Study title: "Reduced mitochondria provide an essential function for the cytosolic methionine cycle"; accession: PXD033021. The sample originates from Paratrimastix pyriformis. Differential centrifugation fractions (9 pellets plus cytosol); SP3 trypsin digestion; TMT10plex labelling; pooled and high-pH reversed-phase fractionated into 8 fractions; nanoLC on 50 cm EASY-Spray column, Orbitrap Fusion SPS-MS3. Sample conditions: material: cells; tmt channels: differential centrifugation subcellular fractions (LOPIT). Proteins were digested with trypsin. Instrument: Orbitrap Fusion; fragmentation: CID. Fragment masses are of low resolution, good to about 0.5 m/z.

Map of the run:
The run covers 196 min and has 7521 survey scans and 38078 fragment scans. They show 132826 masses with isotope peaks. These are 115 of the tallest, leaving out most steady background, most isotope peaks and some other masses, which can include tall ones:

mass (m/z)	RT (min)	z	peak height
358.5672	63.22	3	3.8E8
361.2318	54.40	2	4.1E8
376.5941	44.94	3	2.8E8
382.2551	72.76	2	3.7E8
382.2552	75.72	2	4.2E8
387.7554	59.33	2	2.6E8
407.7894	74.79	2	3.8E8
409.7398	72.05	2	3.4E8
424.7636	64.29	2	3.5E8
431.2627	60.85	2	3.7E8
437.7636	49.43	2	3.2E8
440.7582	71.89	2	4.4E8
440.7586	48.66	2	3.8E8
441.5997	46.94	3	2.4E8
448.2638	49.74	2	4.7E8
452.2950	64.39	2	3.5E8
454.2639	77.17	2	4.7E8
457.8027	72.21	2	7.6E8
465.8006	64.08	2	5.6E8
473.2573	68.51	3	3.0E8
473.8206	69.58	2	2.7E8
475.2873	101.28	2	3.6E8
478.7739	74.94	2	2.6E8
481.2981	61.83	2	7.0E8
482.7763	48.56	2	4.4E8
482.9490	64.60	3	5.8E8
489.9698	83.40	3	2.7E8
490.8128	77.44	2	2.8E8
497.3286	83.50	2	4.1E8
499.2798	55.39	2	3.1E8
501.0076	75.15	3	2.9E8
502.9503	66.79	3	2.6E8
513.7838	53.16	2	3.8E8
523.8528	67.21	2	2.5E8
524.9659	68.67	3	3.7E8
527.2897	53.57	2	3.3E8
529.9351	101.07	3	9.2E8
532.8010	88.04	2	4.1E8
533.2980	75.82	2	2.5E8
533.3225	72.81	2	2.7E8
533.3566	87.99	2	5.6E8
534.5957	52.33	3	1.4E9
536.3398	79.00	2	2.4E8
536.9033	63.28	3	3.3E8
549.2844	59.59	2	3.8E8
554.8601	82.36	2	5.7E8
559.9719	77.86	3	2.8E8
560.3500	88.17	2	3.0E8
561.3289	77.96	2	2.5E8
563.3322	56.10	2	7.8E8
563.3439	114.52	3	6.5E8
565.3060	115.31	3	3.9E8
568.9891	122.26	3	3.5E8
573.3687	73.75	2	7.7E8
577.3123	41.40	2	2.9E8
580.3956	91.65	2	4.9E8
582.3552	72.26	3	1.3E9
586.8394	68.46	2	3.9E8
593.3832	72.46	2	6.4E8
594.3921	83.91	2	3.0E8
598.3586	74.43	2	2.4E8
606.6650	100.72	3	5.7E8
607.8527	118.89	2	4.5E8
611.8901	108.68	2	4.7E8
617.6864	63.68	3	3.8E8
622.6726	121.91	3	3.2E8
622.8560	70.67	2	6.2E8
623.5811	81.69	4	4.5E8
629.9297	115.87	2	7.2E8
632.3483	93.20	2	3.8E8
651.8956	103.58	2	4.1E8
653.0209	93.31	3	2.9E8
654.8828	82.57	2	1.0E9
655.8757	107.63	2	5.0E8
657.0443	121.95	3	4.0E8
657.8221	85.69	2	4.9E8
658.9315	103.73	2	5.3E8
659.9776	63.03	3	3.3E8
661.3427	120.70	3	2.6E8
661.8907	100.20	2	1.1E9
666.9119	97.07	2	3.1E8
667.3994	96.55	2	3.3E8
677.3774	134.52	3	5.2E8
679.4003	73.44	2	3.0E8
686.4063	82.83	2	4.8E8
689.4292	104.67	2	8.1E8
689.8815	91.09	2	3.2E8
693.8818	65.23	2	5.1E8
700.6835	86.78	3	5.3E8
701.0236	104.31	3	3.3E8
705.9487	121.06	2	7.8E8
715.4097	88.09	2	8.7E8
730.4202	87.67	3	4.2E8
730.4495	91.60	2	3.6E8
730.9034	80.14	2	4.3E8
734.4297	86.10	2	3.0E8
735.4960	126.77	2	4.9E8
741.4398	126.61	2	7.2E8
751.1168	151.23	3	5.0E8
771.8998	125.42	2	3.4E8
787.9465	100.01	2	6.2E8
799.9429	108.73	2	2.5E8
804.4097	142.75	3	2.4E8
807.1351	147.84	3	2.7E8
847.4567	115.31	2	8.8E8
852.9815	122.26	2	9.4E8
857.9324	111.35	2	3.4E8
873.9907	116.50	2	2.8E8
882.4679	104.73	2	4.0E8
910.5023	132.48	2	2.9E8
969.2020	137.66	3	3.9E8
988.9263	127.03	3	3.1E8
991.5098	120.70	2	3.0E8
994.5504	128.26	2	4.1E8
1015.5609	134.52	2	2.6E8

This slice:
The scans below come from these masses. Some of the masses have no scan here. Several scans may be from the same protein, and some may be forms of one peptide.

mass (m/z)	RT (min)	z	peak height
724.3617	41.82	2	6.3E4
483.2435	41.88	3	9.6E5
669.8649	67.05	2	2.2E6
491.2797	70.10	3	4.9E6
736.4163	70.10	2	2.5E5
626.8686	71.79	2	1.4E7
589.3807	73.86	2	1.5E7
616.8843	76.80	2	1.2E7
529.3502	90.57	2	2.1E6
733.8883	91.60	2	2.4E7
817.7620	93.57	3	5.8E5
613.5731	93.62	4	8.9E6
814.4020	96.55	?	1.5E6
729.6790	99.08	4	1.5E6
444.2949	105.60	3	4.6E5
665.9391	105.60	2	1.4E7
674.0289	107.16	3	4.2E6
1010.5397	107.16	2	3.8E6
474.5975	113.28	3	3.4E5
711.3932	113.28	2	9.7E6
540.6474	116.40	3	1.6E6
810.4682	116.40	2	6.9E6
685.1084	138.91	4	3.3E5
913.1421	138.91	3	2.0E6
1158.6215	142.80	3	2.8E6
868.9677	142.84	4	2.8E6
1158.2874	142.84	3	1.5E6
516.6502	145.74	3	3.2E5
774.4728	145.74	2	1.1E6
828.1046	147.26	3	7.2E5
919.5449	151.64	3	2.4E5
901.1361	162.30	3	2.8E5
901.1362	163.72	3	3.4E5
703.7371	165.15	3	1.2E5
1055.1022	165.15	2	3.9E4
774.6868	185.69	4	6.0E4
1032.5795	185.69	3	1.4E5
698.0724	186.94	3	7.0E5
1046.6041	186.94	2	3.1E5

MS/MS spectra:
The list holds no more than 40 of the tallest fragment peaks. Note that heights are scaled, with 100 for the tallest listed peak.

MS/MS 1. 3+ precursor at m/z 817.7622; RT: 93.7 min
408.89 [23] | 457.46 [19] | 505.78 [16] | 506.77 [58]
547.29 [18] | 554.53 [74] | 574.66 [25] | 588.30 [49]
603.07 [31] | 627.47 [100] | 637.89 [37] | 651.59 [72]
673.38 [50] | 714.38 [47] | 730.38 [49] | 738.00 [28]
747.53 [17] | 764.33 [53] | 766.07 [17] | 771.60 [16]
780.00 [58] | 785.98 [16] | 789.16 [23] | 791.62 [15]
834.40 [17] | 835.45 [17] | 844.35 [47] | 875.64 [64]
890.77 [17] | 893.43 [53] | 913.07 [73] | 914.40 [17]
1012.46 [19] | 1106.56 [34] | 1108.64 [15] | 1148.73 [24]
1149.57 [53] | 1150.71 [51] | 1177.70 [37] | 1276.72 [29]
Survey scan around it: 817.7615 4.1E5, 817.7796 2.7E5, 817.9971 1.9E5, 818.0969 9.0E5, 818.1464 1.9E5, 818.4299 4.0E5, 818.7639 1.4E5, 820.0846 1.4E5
Fragment ions:
627.47: y5
913.07: b14++
875.64: b6
780.00: b12++
506.77: b7++
764.33: y6
893.43: y7
673.38: b10++
730.38: b11++
588.30: b8++
844.35: b13++
637.89: b9++
1177.70: y10
1106.56: y9
1276.72: y11
789.16: y13++
1012.46: b7
747.53: b5
Candidate peptides:
#1 [+229.1629]-FAEGIQHYVANVEHPQVQR (prob. 99%)
Source protein: Uncharacterized protein (PAPYR_7483, A0ABQ8UD57)

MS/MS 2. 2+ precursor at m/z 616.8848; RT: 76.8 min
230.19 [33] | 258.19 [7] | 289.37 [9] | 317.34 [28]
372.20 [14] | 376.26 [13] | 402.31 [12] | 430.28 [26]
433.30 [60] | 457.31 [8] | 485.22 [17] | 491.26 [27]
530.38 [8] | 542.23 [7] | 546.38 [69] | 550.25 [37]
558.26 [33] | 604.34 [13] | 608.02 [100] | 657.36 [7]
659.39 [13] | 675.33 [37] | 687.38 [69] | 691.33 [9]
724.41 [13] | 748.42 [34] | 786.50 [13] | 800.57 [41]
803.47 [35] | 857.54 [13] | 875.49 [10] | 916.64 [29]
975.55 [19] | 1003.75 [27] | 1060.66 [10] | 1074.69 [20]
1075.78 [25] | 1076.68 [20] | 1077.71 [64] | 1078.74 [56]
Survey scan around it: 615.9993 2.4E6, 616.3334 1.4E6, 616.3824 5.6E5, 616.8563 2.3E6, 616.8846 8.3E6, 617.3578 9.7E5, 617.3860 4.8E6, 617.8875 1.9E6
Fragment ions:
608.02: precursor-H2O++
546.38: y3
687.38: b4
433.30: y2
800.57: b5
675.33: y4
803.47: y5
558.26: b3
916.64: y6
317.34: b1
430.28: b2
659.39: a4
857.54: b6
376.26: y1
786.50: y5-NH3
402.31: a2
530.38: a3
657.36: y4-H2O
Candidate peptides:
#1 [+229.1629]-SLQEIGK[+229.1629] (prob. 99%)
Source protein: Uncharacterized protein (PAPYR_7483, A0ABQ8UD57)

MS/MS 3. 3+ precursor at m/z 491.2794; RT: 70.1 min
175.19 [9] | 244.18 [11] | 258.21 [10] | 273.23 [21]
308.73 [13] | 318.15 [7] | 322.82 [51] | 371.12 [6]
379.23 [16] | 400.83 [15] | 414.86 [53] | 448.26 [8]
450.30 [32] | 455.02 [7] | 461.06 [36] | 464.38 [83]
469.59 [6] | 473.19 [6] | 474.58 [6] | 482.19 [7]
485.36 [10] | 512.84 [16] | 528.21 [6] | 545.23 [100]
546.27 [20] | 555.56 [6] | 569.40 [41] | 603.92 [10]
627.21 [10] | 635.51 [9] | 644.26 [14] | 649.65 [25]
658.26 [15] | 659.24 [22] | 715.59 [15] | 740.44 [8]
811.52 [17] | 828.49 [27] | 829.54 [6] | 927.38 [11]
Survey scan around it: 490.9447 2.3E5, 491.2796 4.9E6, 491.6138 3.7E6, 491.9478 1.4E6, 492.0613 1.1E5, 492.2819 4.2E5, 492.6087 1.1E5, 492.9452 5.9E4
Fragment ions:
545.23: y4
464.38: b6++
414.86: y7++ or b5++
322.82: y5++ or b3++
569.40: b8++
828.49: y7 or b5
649.65: b9++
273.23: y4++
546.27: y4 13C
379.23: b4++
512.84: b7++
644.26: y5 or b3
927.38: b6
258.21: b2++
485.36: precursor-H2O+++
627.21: b3-NH3 or y5-NH3
175.19: y1
448.26: y3
740.44: b4-NH3
318.15: y2-NH3
528.21: y4-NH3
Candidate peptides:
#1 [+229.1629]-REELAVPLC[+57.0215]R (prob. 99%)
Source protein: Uncharacterized protein (PAPYR_7483, A0ABQ8UD57)

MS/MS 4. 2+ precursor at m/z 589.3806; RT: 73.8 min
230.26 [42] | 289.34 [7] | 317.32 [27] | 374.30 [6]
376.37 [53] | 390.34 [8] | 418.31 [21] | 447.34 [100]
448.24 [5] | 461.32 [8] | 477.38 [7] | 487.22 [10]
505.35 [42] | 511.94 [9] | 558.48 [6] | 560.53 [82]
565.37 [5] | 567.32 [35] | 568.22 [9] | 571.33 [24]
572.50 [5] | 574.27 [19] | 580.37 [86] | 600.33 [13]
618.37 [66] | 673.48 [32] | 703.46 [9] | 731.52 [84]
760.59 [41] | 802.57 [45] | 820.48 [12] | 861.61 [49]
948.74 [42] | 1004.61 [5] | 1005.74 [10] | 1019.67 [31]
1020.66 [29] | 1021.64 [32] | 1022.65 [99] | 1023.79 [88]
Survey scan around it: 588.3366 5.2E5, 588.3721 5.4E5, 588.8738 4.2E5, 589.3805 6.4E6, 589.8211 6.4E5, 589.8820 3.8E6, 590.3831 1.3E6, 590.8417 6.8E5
Fragment ions:
447.34: y2
580.37: precursor-H2O++
731.52: b5
560.53: y3
618.37: b4
376.37: y1
861.61: y6
802.57: b6
505.35: b3
760.59: y5
673.48: y4
317.32: b1
418.31: b2
600.33: b4-H2O
487.22: b3-H2O
703.46: a5
390.34: a2
477.38: a3
289.34: a1
448.24: y2 13C
Candidate peptides:
#1 [+229.1629]-STSLIAK[+229.1629] (prob. 99%)
Source protein: Uncharacterized protein (PAPYR_7483, A0ABQ8UD57)

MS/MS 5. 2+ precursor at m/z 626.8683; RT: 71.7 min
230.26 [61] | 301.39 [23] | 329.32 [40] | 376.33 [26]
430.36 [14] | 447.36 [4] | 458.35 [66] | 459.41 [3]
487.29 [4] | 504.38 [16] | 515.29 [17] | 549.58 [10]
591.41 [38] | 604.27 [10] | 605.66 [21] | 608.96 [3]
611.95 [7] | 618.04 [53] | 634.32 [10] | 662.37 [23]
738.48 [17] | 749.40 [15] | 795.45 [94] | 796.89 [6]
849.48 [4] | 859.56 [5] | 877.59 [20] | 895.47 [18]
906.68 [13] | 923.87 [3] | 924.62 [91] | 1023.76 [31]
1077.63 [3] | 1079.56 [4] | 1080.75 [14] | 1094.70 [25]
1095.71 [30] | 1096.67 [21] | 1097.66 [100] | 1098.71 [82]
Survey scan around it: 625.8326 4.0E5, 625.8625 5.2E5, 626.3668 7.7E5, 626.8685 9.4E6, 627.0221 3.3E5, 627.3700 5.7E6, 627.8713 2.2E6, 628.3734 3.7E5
Fragment ions:
795.45: y5
924.62: y6
458.35: b2
618.04: precursor-H2O++
329.32: b1
591.41: y3
376.33: y1
662.37: b4
301.39: a1
877.59: b6
515.29: b3
738.48: y4
504.38: y2
749.40: b5
430.36: a2
859.56: b6-H2O
849.48: a6
459.41: b2 13C
Candidate peptides:
#1 [+229.1629]-VEGFSQK[+229.1629] (prob. 99%)
Source protein: Uncharacterized protein (PAPYR_7483, A0ABQ8UD57)

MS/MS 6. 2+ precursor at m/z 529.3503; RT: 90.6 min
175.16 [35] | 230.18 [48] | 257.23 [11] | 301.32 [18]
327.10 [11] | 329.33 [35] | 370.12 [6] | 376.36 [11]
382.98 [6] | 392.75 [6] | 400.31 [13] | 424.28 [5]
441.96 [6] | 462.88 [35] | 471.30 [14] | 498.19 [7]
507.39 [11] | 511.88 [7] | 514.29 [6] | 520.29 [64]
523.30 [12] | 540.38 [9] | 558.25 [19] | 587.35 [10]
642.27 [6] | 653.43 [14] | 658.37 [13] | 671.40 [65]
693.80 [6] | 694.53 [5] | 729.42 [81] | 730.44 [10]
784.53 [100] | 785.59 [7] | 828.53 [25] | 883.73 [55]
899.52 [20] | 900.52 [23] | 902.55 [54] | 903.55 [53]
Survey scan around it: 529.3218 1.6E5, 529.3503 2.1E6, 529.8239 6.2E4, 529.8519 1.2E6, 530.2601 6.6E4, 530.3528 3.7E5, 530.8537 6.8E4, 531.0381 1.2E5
Fragment ions:
784.53: b6
729.42: y7
671.40: b5
520.29: precursor-H2O++
883.73: b7
175.16: y1
329.33: b1
558.25: b4
301.32: a1
653.43: b5-H2O
471.30: b3
658.37: y6
400.31: b2
257.23: y2-NH3
587.35: y5
730.44: y7 13C
540.38: b4-H2O
785.59: b6 13C
370.12: y3-NH3
Candidate peptides:
#1 [+229.1629]-VAASLLVR (prob. 99%)
Source protein: Uncharacterized protein (PAPYR_7483, A0ABQ8UD57)

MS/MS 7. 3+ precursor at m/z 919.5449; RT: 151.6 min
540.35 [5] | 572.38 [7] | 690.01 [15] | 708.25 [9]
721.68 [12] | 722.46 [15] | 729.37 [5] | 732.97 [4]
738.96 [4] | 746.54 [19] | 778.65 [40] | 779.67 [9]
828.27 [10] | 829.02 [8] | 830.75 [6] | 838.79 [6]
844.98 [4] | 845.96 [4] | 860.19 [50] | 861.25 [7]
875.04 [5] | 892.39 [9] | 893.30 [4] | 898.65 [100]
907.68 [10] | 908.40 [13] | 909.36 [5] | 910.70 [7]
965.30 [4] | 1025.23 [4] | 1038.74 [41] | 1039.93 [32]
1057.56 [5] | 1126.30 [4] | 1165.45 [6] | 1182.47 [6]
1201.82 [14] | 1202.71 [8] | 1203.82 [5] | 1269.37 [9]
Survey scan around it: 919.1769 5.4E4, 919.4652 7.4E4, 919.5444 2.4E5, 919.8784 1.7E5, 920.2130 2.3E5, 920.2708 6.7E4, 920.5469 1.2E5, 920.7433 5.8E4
Fragment ions:
860.19: b12++
1038.74: y10
778.65: b11++
1039.93: y10 13C
1201.82: y11
908.40: b13++
1202.71: y11 13C
572.38: b7++
838.79: b4
729.37: y7
965.30: b14++
Candidate peptides:
#1 [+229.1629]-GK[+229.1629]PPASM[+15.9949]LGELYPLVAASLLVR (prob. 99%)
Source protein: Uncharacterized protein (PAPYR_7483, A0ABQ8UD57)

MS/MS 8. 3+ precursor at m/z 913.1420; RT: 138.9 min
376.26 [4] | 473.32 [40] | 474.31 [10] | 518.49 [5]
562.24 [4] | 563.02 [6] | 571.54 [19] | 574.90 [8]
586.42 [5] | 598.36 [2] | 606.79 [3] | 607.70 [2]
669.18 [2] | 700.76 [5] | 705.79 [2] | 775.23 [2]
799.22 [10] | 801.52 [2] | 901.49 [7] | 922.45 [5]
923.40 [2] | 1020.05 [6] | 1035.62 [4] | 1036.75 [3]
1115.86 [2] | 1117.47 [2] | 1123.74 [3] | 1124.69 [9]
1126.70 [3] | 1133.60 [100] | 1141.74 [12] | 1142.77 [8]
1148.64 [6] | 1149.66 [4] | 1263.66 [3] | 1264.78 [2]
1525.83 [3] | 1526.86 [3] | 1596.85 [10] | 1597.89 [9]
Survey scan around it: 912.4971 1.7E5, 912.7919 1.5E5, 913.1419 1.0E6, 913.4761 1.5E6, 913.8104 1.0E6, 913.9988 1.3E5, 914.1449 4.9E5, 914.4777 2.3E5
Fragment ions:
473.32: y2
571.54: y8++
1141.74: y8
474.31: y2 13C
1596.85: b13
799.22: b13++
1597.89: b13 13C
1142.77: y8 13C
1148.64: b9
922.45: b7
586.42: y3
1035.62: b8
376.26: y1
1149.66: b9 13C
1123.74: y8-H2O
1036.75: b8 13C
606.79: y9++
1526.86: b12 13C
1525.83: b12
1263.66: b10
705.79: b11++
1264.78: b10 13C
923.40: b7 13C
801.52: y5
Candidate peptides:
#1 [+229.1629]-SQSADGFLIDFDAPENTNLPK[+229.1629] (prob. 99%)
Source protein: Uncharacterized protein (PAPYR_7483, A0ABQ8UD57)

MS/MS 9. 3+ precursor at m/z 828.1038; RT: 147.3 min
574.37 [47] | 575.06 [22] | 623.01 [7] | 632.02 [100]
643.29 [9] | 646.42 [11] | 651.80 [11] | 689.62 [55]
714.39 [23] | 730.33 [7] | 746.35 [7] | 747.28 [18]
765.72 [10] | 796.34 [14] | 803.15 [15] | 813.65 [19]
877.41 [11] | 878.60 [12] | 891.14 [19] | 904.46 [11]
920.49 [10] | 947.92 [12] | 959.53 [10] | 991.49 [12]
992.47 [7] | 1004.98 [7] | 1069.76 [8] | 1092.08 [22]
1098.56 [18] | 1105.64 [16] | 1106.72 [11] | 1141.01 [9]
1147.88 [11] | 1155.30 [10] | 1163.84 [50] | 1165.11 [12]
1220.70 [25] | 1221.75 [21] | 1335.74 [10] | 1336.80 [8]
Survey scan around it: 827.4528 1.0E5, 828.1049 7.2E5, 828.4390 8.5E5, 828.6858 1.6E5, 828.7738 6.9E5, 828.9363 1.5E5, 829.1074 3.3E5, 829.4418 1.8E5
Fragment ions:
632.02: y11++
689.62: y12++
574.37: y10++
1220.70: b9
1221.75: b9 13C
747.28: y7 or y13++
1105.64: b8
803.15: b12++
878.60: y8
947.92: b15++
991.49: y9
1106.72: b8 13C
646.42: y6
1147.88: y10
877.41: b6 or y15++
920.49: y16++
1335.74: b10
643.29: b4
1336.80: b10 13C
1069.76: b17++
746.35: b11++
992.47: y9 13C
623.01: y11-H2O++
Candidate peptides:
#1 [+229.1629]-ATIQSFLDDDRLMTGPFGLR (prob. 99%)
Source protein: Nitroreductase family protein (PAPYR_36, A0ABQ8UZ55)

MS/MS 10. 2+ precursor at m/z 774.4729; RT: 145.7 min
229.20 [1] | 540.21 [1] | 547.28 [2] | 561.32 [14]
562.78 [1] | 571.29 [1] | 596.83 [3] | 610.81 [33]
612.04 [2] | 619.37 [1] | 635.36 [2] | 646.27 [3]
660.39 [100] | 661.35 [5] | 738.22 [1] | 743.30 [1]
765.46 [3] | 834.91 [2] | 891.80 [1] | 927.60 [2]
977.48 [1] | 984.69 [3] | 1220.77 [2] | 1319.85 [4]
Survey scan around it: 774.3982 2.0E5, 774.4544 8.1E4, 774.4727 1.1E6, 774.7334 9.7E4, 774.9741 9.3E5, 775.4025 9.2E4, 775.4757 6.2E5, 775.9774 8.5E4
Fragment ions:
660.39: b11++
610.81: b10++
561.32: b9++
1319.85: b11
765.46: precursor-H2O++
984.69: b8
1220.77: b10
927.60: b7
229.20: y2
Candidate peptides:
#1 [+229.1629]-LTAVEALGHVVPL (prob. 99%)
Source protein: Uncharacterized protein (PAPYR_7483, A0ABQ8UD57)

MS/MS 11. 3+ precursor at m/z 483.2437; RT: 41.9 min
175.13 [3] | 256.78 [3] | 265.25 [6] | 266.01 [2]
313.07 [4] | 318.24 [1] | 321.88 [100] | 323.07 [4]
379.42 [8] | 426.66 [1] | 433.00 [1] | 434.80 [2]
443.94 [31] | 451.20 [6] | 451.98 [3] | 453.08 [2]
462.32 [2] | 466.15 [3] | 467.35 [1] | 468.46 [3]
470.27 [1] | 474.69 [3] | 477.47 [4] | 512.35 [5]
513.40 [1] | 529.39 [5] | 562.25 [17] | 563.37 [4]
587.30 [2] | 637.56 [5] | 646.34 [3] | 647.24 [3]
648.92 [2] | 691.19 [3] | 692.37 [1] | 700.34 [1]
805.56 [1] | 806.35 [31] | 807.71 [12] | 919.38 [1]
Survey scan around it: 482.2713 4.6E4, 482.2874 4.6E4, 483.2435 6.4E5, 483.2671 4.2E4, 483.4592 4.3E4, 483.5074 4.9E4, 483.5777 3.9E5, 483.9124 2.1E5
Fragment ions:
321.88: y5++
443.94: y7++
806.35: b5
562.25: b3
379.42: y6++
265.25: y4++
451.20: b6-H2O++
512.35: y4-NH3
637.56: b9++
529.39: y4
563.37: b3 13C
175.13: y1
691.19: b4
434.80: y7-H2O++
692.37: b4 13C
919.38: b6
513.40: y4-NH3 13C
Candidate peptides:
#1 [+229.1629]-C[+57.0215]GDEDLPTRR (prob. 95%)
Source protein: Uncharacterized protein (PAPYR_7483, A0ABQ8UD57)

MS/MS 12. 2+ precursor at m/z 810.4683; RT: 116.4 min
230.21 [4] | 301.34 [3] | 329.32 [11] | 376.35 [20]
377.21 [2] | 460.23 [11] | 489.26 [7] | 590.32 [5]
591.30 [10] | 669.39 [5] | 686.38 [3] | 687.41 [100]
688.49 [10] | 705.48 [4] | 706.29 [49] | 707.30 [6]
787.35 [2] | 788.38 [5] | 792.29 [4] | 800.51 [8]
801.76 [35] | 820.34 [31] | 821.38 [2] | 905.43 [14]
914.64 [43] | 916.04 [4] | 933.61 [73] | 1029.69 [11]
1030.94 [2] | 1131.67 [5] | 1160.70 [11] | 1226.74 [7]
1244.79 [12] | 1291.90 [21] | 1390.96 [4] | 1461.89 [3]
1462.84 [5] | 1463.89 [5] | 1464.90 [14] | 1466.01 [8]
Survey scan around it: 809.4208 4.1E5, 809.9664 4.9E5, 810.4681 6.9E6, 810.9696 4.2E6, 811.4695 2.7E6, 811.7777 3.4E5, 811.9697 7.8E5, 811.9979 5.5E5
Fragment ions:
687.41: y4
933.61: b6
706.29: b4
914.64: y6
801.76: precursor-H2O++
820.34: b5
1291.90: y9
376.35: y1
905.43: a6
1244.79: b9
1160.70: y8
1029.69: y7
329.32: b1
460.23: b2
591.30: b3
800.51: y5
489.26: y2
1226.74: b9-H2O
707.30: b4 13C
669.39: y4-H2O
1131.67: b8
590.32: y3
792.29: a5
301.34: a1
821.38: b5 13C
377.21: y1 13C
Candidate peptides:
#1 [+229.1629]-VMMDNIPTIK[+229.1629] (prob. 99%)
Source protein: Uncharacterized protein (PAPYR_7483, A0ABQ8UD57)

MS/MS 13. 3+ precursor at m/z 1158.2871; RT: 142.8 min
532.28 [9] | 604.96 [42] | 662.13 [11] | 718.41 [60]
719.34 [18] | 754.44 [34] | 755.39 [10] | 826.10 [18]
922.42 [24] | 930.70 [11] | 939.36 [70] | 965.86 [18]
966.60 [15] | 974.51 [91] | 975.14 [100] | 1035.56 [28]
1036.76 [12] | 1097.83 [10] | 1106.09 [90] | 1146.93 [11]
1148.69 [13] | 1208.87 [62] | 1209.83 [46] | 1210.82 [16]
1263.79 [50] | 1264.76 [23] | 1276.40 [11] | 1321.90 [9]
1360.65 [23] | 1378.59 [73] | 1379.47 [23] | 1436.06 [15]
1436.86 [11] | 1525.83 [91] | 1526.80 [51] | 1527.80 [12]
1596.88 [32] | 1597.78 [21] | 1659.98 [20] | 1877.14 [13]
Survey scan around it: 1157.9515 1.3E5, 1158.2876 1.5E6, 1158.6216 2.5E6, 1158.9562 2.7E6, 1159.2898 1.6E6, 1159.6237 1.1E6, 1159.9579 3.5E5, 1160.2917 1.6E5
Against scan 8, this peptide measures about 735.44 Da heavier. Shared peaks include scan 8's b7, b8, b9, b10, b12 and b13. Moved by the same mass, divided by the ion's charge: that scan's y2 to 1208.87 (y9 here), y3 to 1321.90 (y10 here), y8 to 1877.14 (y15 here), y8++ to 939.36 (y15++ here), y9++ to 974.51 (y16++ here).
Fragment ions:
974.51: y16++
1525.83: b12
1106.09: y18++
1378.59: y23++
939.36: y15++
1208.87: y9
718.41: b5
1526.80: b12 13C
1263.79: b10
1209.83: y9 13C
604.96: y9++
754.44: y7
1596.88: b13
1035.56: b8
922.42: b7
1264.76: b10 13C
1360.65: b21++
1597.78: b13 13C
826.10: y13++
719.34: b5 13C
965.86: y16-H2O++
1436.06: y24++ or y11
1148.69: b9
1877.14: y15
1036.76: b8 13C
1276.40: y21++
755.39: y7 13C
532.28: b3
1321.90: y10
Candidate peptides:
#1 [+229.1629]-SQSADGFLIDFDAPENTNLPK[+229.1629]PQAILGR (prob. 90%)
Source protein: Uncharacterized protein (PAPYR_7483, A0ABQ8UD57)

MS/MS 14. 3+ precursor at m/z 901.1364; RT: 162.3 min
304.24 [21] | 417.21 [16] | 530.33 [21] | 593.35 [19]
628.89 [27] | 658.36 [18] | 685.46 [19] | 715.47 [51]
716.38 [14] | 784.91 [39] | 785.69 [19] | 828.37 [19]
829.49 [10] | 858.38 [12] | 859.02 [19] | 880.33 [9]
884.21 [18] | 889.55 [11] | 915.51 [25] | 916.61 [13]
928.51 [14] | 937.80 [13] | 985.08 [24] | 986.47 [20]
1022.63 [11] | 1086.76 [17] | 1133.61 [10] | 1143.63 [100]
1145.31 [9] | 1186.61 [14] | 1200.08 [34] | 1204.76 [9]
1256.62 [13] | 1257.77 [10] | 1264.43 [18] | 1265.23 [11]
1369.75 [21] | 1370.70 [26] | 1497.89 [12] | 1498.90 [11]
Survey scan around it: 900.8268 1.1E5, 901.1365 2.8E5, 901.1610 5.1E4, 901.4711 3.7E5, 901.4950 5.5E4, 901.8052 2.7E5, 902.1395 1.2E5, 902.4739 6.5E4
Fragment ions:
715.47: y6
784.91: b13++
1200.08: b21++
628.89: b10++
915.51: y8
985.08: b17-H2O++
530.33: y4
304.24: y2
1369.75: b11
986.47: y9
828.37: b6 or y7
685.46: b11++
658.36: y5
1264.43: b22++
1086.76: b19++
417.21: y3
716.38: y6 13C
1186.61: y11-H2O
928.51: b16-H2O++ or y17-H2O++
916.61: y8 13C
937.80: y17++ or b16++
1256.62: b10
1497.89: b12
858.38: b14++
1498.90: b12 13C
1022.63: b18++
1133.61: y10
1257.77: b10 13C
1204.76: y11
Candidate peptides:
#1 [+229.1629]-AIDDPSEEVALQAM[+15.9949]ASLGQLLER (prob. 99%)
Source protein: Uncharacterized protein (PAPYR_7483, A0ABQ8UD57)

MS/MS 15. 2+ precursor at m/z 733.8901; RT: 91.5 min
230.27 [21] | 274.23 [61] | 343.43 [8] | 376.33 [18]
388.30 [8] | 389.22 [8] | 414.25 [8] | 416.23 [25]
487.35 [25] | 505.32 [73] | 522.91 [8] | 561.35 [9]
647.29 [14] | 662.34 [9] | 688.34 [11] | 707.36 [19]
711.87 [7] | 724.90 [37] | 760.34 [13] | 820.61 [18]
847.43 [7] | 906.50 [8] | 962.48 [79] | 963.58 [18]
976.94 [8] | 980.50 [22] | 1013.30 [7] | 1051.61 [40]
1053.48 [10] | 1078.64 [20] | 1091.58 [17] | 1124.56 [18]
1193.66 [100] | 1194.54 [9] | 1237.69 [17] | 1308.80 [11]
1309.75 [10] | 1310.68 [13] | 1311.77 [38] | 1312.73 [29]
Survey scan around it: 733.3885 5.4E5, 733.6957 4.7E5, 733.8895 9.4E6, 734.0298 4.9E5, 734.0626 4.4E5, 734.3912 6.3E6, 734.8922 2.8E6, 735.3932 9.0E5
Fragment ions:
962.48: b6
505.32: y2
1051.61: y7
724.90: precursor-H2O++
487.35: b2
416.23: b1
980.50: y6
707.36: y4
963.58: b6 13C
820.61: y5
376.33: y1
1091.58: b7
647.29: b3
760.34: b4
388.30: a1
847.43: b5
Candidate peptides:
#1 [+229.1629]-WAC[+57.0215]LSDEK[+229.1629] (prob. 99%)
Source protein: Uncharacterized protein (PAPYR_7483, A0ABQ8UD57)

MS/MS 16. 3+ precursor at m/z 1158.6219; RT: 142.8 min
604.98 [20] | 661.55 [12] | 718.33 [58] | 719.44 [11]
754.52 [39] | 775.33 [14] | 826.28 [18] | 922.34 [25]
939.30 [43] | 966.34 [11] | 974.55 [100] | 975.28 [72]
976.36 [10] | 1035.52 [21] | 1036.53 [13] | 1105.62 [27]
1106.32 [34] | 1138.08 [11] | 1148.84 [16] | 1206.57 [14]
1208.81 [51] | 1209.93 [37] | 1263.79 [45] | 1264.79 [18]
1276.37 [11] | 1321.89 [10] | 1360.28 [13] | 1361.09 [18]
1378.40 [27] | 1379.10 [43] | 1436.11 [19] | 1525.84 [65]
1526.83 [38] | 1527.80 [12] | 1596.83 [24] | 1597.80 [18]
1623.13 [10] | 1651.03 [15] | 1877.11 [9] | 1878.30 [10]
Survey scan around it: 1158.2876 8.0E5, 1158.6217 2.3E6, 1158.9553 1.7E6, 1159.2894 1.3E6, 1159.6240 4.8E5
Fragment ions:
974.55: y16++
1525.84: b12
718.33: b5
1208.81: y9
1263.79: b10
939.30: y15++
754.52: y7
1526.83: b12 13C
1209.93: y9 13C
1378.40: y23++
1105.62: y18++
922.34: b7
1596.83: b13
1035.52: b8
604.98: y9++
1436.11: y24++ or y11
826.28: y13++
1264.79: b10 13C
1597.80: b13 13C
1148.84: b9
1651.03: y13
775.33: b6
1036.53: b8 13C
1360.28: b21++
661.55: y10++
719.44: b5 13C
1276.37: y21++
1321.89: y10
1878.30: y15 13C
1877.11: y15
Candidate peptides:
#1 [+229.1629]-SQSADGFLIDFDAPENTNLPK[+229.1629]PQAILGR at M+1 (prob. 90%)
Source protein: Uncharacterized protein (PAPYR_7483, A0ABQ8UD57)

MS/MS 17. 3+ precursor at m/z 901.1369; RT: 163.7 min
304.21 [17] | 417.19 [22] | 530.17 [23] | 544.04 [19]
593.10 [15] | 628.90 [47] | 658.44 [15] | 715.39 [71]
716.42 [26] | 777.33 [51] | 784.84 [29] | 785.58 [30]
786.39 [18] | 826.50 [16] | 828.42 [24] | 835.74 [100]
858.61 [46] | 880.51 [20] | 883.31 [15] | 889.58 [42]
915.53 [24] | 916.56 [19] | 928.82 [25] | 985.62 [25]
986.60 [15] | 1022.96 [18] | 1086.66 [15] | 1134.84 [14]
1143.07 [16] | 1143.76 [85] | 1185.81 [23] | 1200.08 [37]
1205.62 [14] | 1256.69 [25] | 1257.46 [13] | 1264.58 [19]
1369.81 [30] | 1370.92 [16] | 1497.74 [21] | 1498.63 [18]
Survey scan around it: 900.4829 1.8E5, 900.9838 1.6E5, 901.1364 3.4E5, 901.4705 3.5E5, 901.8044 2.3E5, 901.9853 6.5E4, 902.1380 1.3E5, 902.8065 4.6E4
The same precursor as scan 14. Recurring here: that scan's b21++, b22++, y2, y3, y4, y5, y6 and y8.
Fragment ions:
715.39: y6
628.90: b10++
858.61: b14++
1200.08: b21++
1369.81: b11
784.84: b13++
716.42: y6 13C
1256.69: b10
828.42: y7 or b6
915.53: y8
1185.81: b9
530.17: y4
417.19: y3
1497.74: b12
544.04: b8++
1264.58: b22++
1022.96: b18++
1498.63: b12 13C
304.21: y2
1143.07: b20++
1370.92: b11 13C
658.44: y5
1086.66: b19++ or b8
Candidate peptides:
#1 [+229.1629]-AIDDPSEEVALQAM[+15.9949]ASLGQLLER (prob. 99%)
Source protein: Uncharacterized protein (PAPYR_7483, A0ABQ8UD57)

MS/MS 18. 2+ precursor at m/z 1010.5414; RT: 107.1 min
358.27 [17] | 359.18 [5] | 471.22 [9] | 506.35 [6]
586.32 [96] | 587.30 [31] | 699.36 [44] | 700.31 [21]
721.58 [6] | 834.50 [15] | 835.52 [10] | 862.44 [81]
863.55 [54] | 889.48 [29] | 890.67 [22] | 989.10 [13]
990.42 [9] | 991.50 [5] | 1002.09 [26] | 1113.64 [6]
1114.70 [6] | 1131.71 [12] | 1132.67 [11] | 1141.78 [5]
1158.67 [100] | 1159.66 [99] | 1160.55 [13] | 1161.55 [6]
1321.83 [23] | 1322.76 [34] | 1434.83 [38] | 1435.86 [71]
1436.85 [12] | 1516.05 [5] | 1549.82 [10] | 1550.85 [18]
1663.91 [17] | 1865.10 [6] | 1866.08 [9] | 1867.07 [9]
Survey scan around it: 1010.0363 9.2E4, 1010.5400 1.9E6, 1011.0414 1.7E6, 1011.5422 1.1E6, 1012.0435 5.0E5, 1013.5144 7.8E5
Fragment ions:
1158.67: y12
586.32: b3
862.44: b5
863.55: b5 13C
699.36: b4
1434.83: y14
587.30: b3 13C
889.48: y9
1321.83: y13
700.31: b4 13C
358.27: b1
834.50: a5
1131.71: b8
1549.82: y15
471.22: b2
990.42: y10
721.58: y7
1114.70: b8-NH3
506.35: y4
1113.64: b8-H2O
991.50: y10 13C
1141.78: y12-NH3
359.18: b1 13C
Candidate peptides:
#1 [+229.1629]-QLDLYPATPAGASPYAR (prob. 99%)
Source protein: Uncharacterized protein (PAPYR_7483, A0ABQ8UD57)

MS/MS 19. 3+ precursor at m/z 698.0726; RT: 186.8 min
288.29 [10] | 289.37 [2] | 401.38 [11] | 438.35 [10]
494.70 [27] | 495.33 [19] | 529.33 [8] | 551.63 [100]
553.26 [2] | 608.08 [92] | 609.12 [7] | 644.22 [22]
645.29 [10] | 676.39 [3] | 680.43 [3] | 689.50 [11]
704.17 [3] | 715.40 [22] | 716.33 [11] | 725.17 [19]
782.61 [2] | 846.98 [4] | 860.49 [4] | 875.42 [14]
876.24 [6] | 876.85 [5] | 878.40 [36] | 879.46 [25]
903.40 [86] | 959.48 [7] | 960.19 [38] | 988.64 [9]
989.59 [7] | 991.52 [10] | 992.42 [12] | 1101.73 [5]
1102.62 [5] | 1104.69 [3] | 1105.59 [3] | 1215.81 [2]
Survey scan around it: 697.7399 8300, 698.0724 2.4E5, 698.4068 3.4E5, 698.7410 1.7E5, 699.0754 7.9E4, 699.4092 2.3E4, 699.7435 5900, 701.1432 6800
Fragment ions:
551.63: b9++
608.08: b10++
903.40: b15++
878.40: y7
494.70: b8++
879.46: y7 13C
644.22: y5
715.40: y6
725.17: b12++
875.42: b7
401.38: y3
716.33: y6 13C
689.50: b11++
288.29: y2
645.29: y5 13C
438.35: b7++
991.52: y8
988.64: b8
529.33: y4
959.48: b16++
989.59: b8 13C
876.24: b7 13C
1101.73: b9
860.49: y7-H2O
1104.69: y9
680.43: b11-H2O++
676.39: b4
782.61: b13++
553.26: y9++
Candidate peptides:
#1 [+229.1629]-VAFEAAGLLLYADQILR (prob. 99%)
Source protein: Uncharacterized protein (PAPYR_7483, A0ABQ8UD57)

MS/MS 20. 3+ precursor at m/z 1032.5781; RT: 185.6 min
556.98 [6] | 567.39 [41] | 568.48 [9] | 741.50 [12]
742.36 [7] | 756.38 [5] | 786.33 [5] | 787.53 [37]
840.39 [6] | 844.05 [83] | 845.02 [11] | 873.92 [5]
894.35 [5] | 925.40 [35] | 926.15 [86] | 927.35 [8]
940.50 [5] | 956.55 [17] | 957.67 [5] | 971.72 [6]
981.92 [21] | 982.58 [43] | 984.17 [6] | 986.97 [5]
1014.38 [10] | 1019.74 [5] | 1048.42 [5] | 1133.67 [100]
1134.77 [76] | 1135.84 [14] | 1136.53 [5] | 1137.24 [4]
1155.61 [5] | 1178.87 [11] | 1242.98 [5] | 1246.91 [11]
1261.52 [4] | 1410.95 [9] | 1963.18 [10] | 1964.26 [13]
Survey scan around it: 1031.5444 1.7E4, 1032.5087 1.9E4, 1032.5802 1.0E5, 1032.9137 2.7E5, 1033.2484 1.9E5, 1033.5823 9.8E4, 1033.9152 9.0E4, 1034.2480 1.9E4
Fragment ions:
1133.67: y10
844.05: b14++
1134.77: y10 13C
567.39: y10++
787.53: b13++
925.40: b15++
981.92: b16++
956.55: b7
1964.26: b16 13C
741.50: y6
1246.91: y11
1963.18: b16
840.39: y7
957.67: b7 13C
786.33: b5
1155.61: y21++
1019.74: y9-NH3
Candidate peptides:
#1 [+229.1629]-ALC[+57.0215]VLGLGAC[+57.0215]TDLIYLPPVVPVELQR (prob. 90%)
Source protein: Uncharacterized protein (PAPYR_7483, A0ABQ8UD57)

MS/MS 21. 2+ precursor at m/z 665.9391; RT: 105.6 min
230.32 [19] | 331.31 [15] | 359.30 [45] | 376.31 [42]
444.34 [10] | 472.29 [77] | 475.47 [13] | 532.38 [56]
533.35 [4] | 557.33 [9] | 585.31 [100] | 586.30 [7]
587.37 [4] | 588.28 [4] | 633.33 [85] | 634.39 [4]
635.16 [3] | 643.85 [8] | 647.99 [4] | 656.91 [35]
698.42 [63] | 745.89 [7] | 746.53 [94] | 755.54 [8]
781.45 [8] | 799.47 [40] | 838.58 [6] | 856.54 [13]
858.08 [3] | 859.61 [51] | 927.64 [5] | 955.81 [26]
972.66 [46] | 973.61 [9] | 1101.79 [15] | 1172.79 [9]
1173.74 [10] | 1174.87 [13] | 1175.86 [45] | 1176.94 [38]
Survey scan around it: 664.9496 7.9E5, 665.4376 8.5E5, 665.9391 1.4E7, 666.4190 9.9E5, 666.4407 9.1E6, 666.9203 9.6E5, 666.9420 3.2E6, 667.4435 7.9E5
Fragment ions:
585.31: b3
746.53: y5
633.33: y4
472.29: b2
698.42: b4
532.38: y3
859.61: y6
972.66: y7
359.30: b1
376.31: y1
799.47: b5
656.91: precursor-H2O++
331.31: a1
475.47: y2
856.54: b6
444.34: a2
557.33: a3
973.61: y7 13C
781.45: b5-H2O
586.30: b3 13C
838.58: b6-H2O
927.64: a7
634.39: y4 13C
533.35: y3 13C
Candidate peptides:
#1 [+229.1629]-ELILTGVK[+229.1629] (prob. 99%)
Source protein: Uncharacterized protein (PAPYR_7483, A0ABQ8UD57)

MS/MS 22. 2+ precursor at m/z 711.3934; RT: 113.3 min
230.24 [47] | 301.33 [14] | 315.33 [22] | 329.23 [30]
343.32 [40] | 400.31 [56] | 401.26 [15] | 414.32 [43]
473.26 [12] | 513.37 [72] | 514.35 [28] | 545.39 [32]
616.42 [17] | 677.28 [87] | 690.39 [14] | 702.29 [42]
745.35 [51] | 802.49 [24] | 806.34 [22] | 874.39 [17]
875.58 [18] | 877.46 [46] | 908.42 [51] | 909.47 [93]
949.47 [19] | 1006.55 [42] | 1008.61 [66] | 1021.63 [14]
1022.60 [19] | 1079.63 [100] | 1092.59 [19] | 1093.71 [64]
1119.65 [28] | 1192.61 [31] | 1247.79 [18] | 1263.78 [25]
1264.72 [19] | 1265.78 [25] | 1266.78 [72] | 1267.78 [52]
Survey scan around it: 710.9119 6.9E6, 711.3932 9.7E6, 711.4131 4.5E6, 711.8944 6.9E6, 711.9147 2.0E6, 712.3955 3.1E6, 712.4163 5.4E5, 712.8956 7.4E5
Fragment ions:
1079.63: y11
677.28: y7
1008.61: y10
745.35: b5
877.46: y9
414.32: b2
702.29: precursor-H2O++
1006.55: b8
343.32: b1
545.39: b3
1119.65: b9
802.49: b6
806.34: y8
315.33: a1
949.47: b7
1247.79: b11
616.42: b4
473.26: y5
Candidate peptides:
#1 [+229.1629]-LAMAEGFGIAGR (prob. 99%)
Source protein: Uncharacterized protein (PAPYR_7483, A0ABQ8UD57)

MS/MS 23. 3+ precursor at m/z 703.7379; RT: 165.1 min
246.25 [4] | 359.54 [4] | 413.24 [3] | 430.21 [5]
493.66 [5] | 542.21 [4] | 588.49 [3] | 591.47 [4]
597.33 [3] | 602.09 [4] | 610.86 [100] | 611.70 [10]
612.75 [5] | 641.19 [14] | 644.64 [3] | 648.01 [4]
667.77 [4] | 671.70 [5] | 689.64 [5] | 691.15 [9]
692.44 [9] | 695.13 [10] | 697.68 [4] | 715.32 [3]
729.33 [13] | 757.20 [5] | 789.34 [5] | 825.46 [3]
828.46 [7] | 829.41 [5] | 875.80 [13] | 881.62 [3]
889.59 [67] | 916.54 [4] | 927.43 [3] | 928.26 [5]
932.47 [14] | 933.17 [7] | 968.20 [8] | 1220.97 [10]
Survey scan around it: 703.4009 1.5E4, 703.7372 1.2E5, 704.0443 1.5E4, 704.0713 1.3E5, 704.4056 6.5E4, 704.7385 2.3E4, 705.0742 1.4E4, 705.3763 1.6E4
Fragment ions:
610.86: y11++
889.59: b6
641.19: b10++
932.47: b15++
729.33: b5
875.80: b14++
1220.97: y11
691.15: y12++
968.20: b16++
828.46: y7
430.21: b2
246.25: y2
542.21: b8++
927.43: y8
715.32: y6
Candidate peptides:
#1 [+229.1629]-SLADIC[+57.0215]PPVVLDQLLAR (prob. 99%)
Source protein: Uncharacterized protein (PAPYR_7483, A0ABQ8UD57)

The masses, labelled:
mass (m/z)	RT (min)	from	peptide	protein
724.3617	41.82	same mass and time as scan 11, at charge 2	[+229.1629]-C[+57.0215]GDEDLPTRR	Uncharacterized protein (A0ABQ8UD57)
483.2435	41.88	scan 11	[+229.1629]-C[+57.0215]GDEDLPTRR	Uncharacterized protein (A0ABQ8UD57)
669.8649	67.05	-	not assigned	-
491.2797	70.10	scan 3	[+229.1629]-REELAVPLC[+57.0215]R	Uncharacterized protein (A0ABQ8UD57)
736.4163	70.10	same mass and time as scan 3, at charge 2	[+229.1629]-REELAVPLC[+57.0215]R	Uncharacterized protein (A0ABQ8UD57)
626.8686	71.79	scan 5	[+229.1629]-VEGFSQK[+229.1629]	Uncharacterized protein (A0ABQ8UD57)
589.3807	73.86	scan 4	[+229.1629]-STSLIAK[+229.1629]	Uncharacterized protein (A0ABQ8UD57)
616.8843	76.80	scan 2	[+229.1629]-SLQEIGK[+229.1629]	Uncharacterized protein (A0ABQ8UD57)
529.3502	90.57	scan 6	[+229.1629]-VAASLLVR	Uncharacterized protein (A0ABQ8UD57)
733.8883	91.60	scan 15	[+229.1629]-WAC[+57.0215]LSDEK[+229.1629]	Uncharacterized protein (A0ABQ8UD57)
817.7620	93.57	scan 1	[+229.1629]-FAEGIQHYVANVEHPQVQR	Uncharacterized protein (A0ABQ8UD57)
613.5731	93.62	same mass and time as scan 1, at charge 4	[+229.1629]-FAEGIQHYVANVEHPQVQR	Uncharacterized protein (A0ABQ8UD57)
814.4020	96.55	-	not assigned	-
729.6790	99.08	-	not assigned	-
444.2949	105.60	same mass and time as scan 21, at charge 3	[+229.1629]-ELILTGVK[+229.1629]	Uncharacterized protein (A0ABQ8UD57)
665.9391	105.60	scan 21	[+229.1629]-ELILTGVK[+229.1629]	Uncharacterized protein (A0ABQ8UD57)
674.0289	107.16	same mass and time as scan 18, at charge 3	[+229.1629]-QLDLYPATPAGASPYAR	Uncharacterized protein (A0ABQ8UD57)
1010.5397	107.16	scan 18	[+229.1629]-QLDLYPATPAGASPYAR	Uncharacterized protein (A0ABQ8UD57)
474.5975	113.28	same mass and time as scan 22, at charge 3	[+229.1629]-LAMAEGFGIAGR	Uncharacterized protein (A0ABQ8UD57)
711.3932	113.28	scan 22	[+229.1629]-LAMAEGFGIAGR	Uncharacterized protein (A0ABQ8UD57)
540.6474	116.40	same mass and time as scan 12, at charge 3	[+229.1629]-VMMDNIPTIK[+229.1629]	Uncharacterized protein (A0ABQ8UD57)
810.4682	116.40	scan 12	[+229.1629]-VMMDNIPTIK[+229.1629]	Uncharacterized protein (A0ABQ8UD57)
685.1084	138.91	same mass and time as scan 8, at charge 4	[+229.1629]-SQSADGFLIDFDAPENTNLPK[+229.1629]	Uncharacterized protein (A0ABQ8UD57)
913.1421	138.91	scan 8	[+229.1629]-SQSADGFLIDFDAPENTNLPK[+229.1629]	Uncharacterized protein (A0ABQ8UD57)
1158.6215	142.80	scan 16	[+229.1629]-SQSADGFLIDFDAPENTNLPK[+229.1629]PQAILGR at M+1	Uncharacterized protein (A0ABQ8UD57)
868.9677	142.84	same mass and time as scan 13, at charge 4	[+229.1629]-SQSADGFLIDFDAPENTNLPK[+229.1629]PQAILGR	Uncharacterized protein (A0ABQ8UD57)
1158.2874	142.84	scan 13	[+229.1629]-SQSADGFLIDFDAPENTNLPK[+229.1629]PQAILGR	Uncharacterized protein (A0ABQ8UD57)
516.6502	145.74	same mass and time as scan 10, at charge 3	[+229.1629]-LTAVEALGHVVPL	Uncharacterized protein (A0ABQ8UD57)
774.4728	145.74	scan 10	[+229.1629]-LTAVEALGHVVPL	Uncharacterized protein (A0ABQ8UD57)
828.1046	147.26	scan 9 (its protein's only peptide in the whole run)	[+229.1629]-ATIQSFLDDDRLMTGPFGLR	Nitroreductase family protein (A0ABQ8UZ55) (rests on one peptide)
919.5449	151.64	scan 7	[+229.1629]-GK[+229.1629]PPASM[+15.9949]LGELYPLVAASLLVR	Uncharacterized protein (A0ABQ8UD57)
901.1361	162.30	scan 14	[+229.1629]-AIDDPSEEVALQAM[+15.9949]ASLGQLLER	Uncharacterized protein (A0ABQ8UD57)
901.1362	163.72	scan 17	[+229.1629]-AIDDPSEEVALQAM[+15.9949]ASLGQLLER	Uncharacterized protein (A0ABQ8UD57)
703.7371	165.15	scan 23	[+229.1629]-SLADIC[+57.0215]PPVVLDQLLAR	Uncharacterized protein (A0ABQ8UD57)
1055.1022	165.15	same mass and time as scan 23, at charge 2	[+229.1629]-SLADIC[+57.0215]PPVVLDQLLAR	Uncharacterized protein (A0ABQ8UD57)
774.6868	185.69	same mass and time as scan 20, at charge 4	[+229.1629]-ALC[+57.0215]VLGLGAC[+57.0215]TDLIYLPPVVPVELQR	Uncharacterized protein (A0ABQ8UD57)
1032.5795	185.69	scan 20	[+229.1629]-ALC[+57.0215]VLGLGAC[+57.0215]TDLIYLPPVVPVELQR	Uncharacterized protein (A0ABQ8UD57)
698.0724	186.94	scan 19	[+229.1629]-VAFEAAGLLLYADQILR	Uncharacterized protein (A0ABQ8UD57)
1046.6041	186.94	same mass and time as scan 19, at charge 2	[+229.1629]-VAFEAAGLLLYADQILR	Uncharacterized protein (A0ABQ8UD57)

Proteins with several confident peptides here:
- Scans 1, 2, 3, 4, 5, 6, 7, 8, 10, 11, 12, 13, 14, 15, 16, 17, 18, 19, 20, 21, 22 and 23: 20 peptides of Uncharacterized protein (PAPYR_7483, A0ABQ8UD57). These scans cover residues 41-47, 126-142, 202-220, 248-260, 423-430, 549-576, 672-688, 727-738, 841-850, 861-867, 959-984, 1117-1143, 1364-1373, 1415-1436, 1532-1539, 1620-1626 and 1675-1697 of its 1901 residues.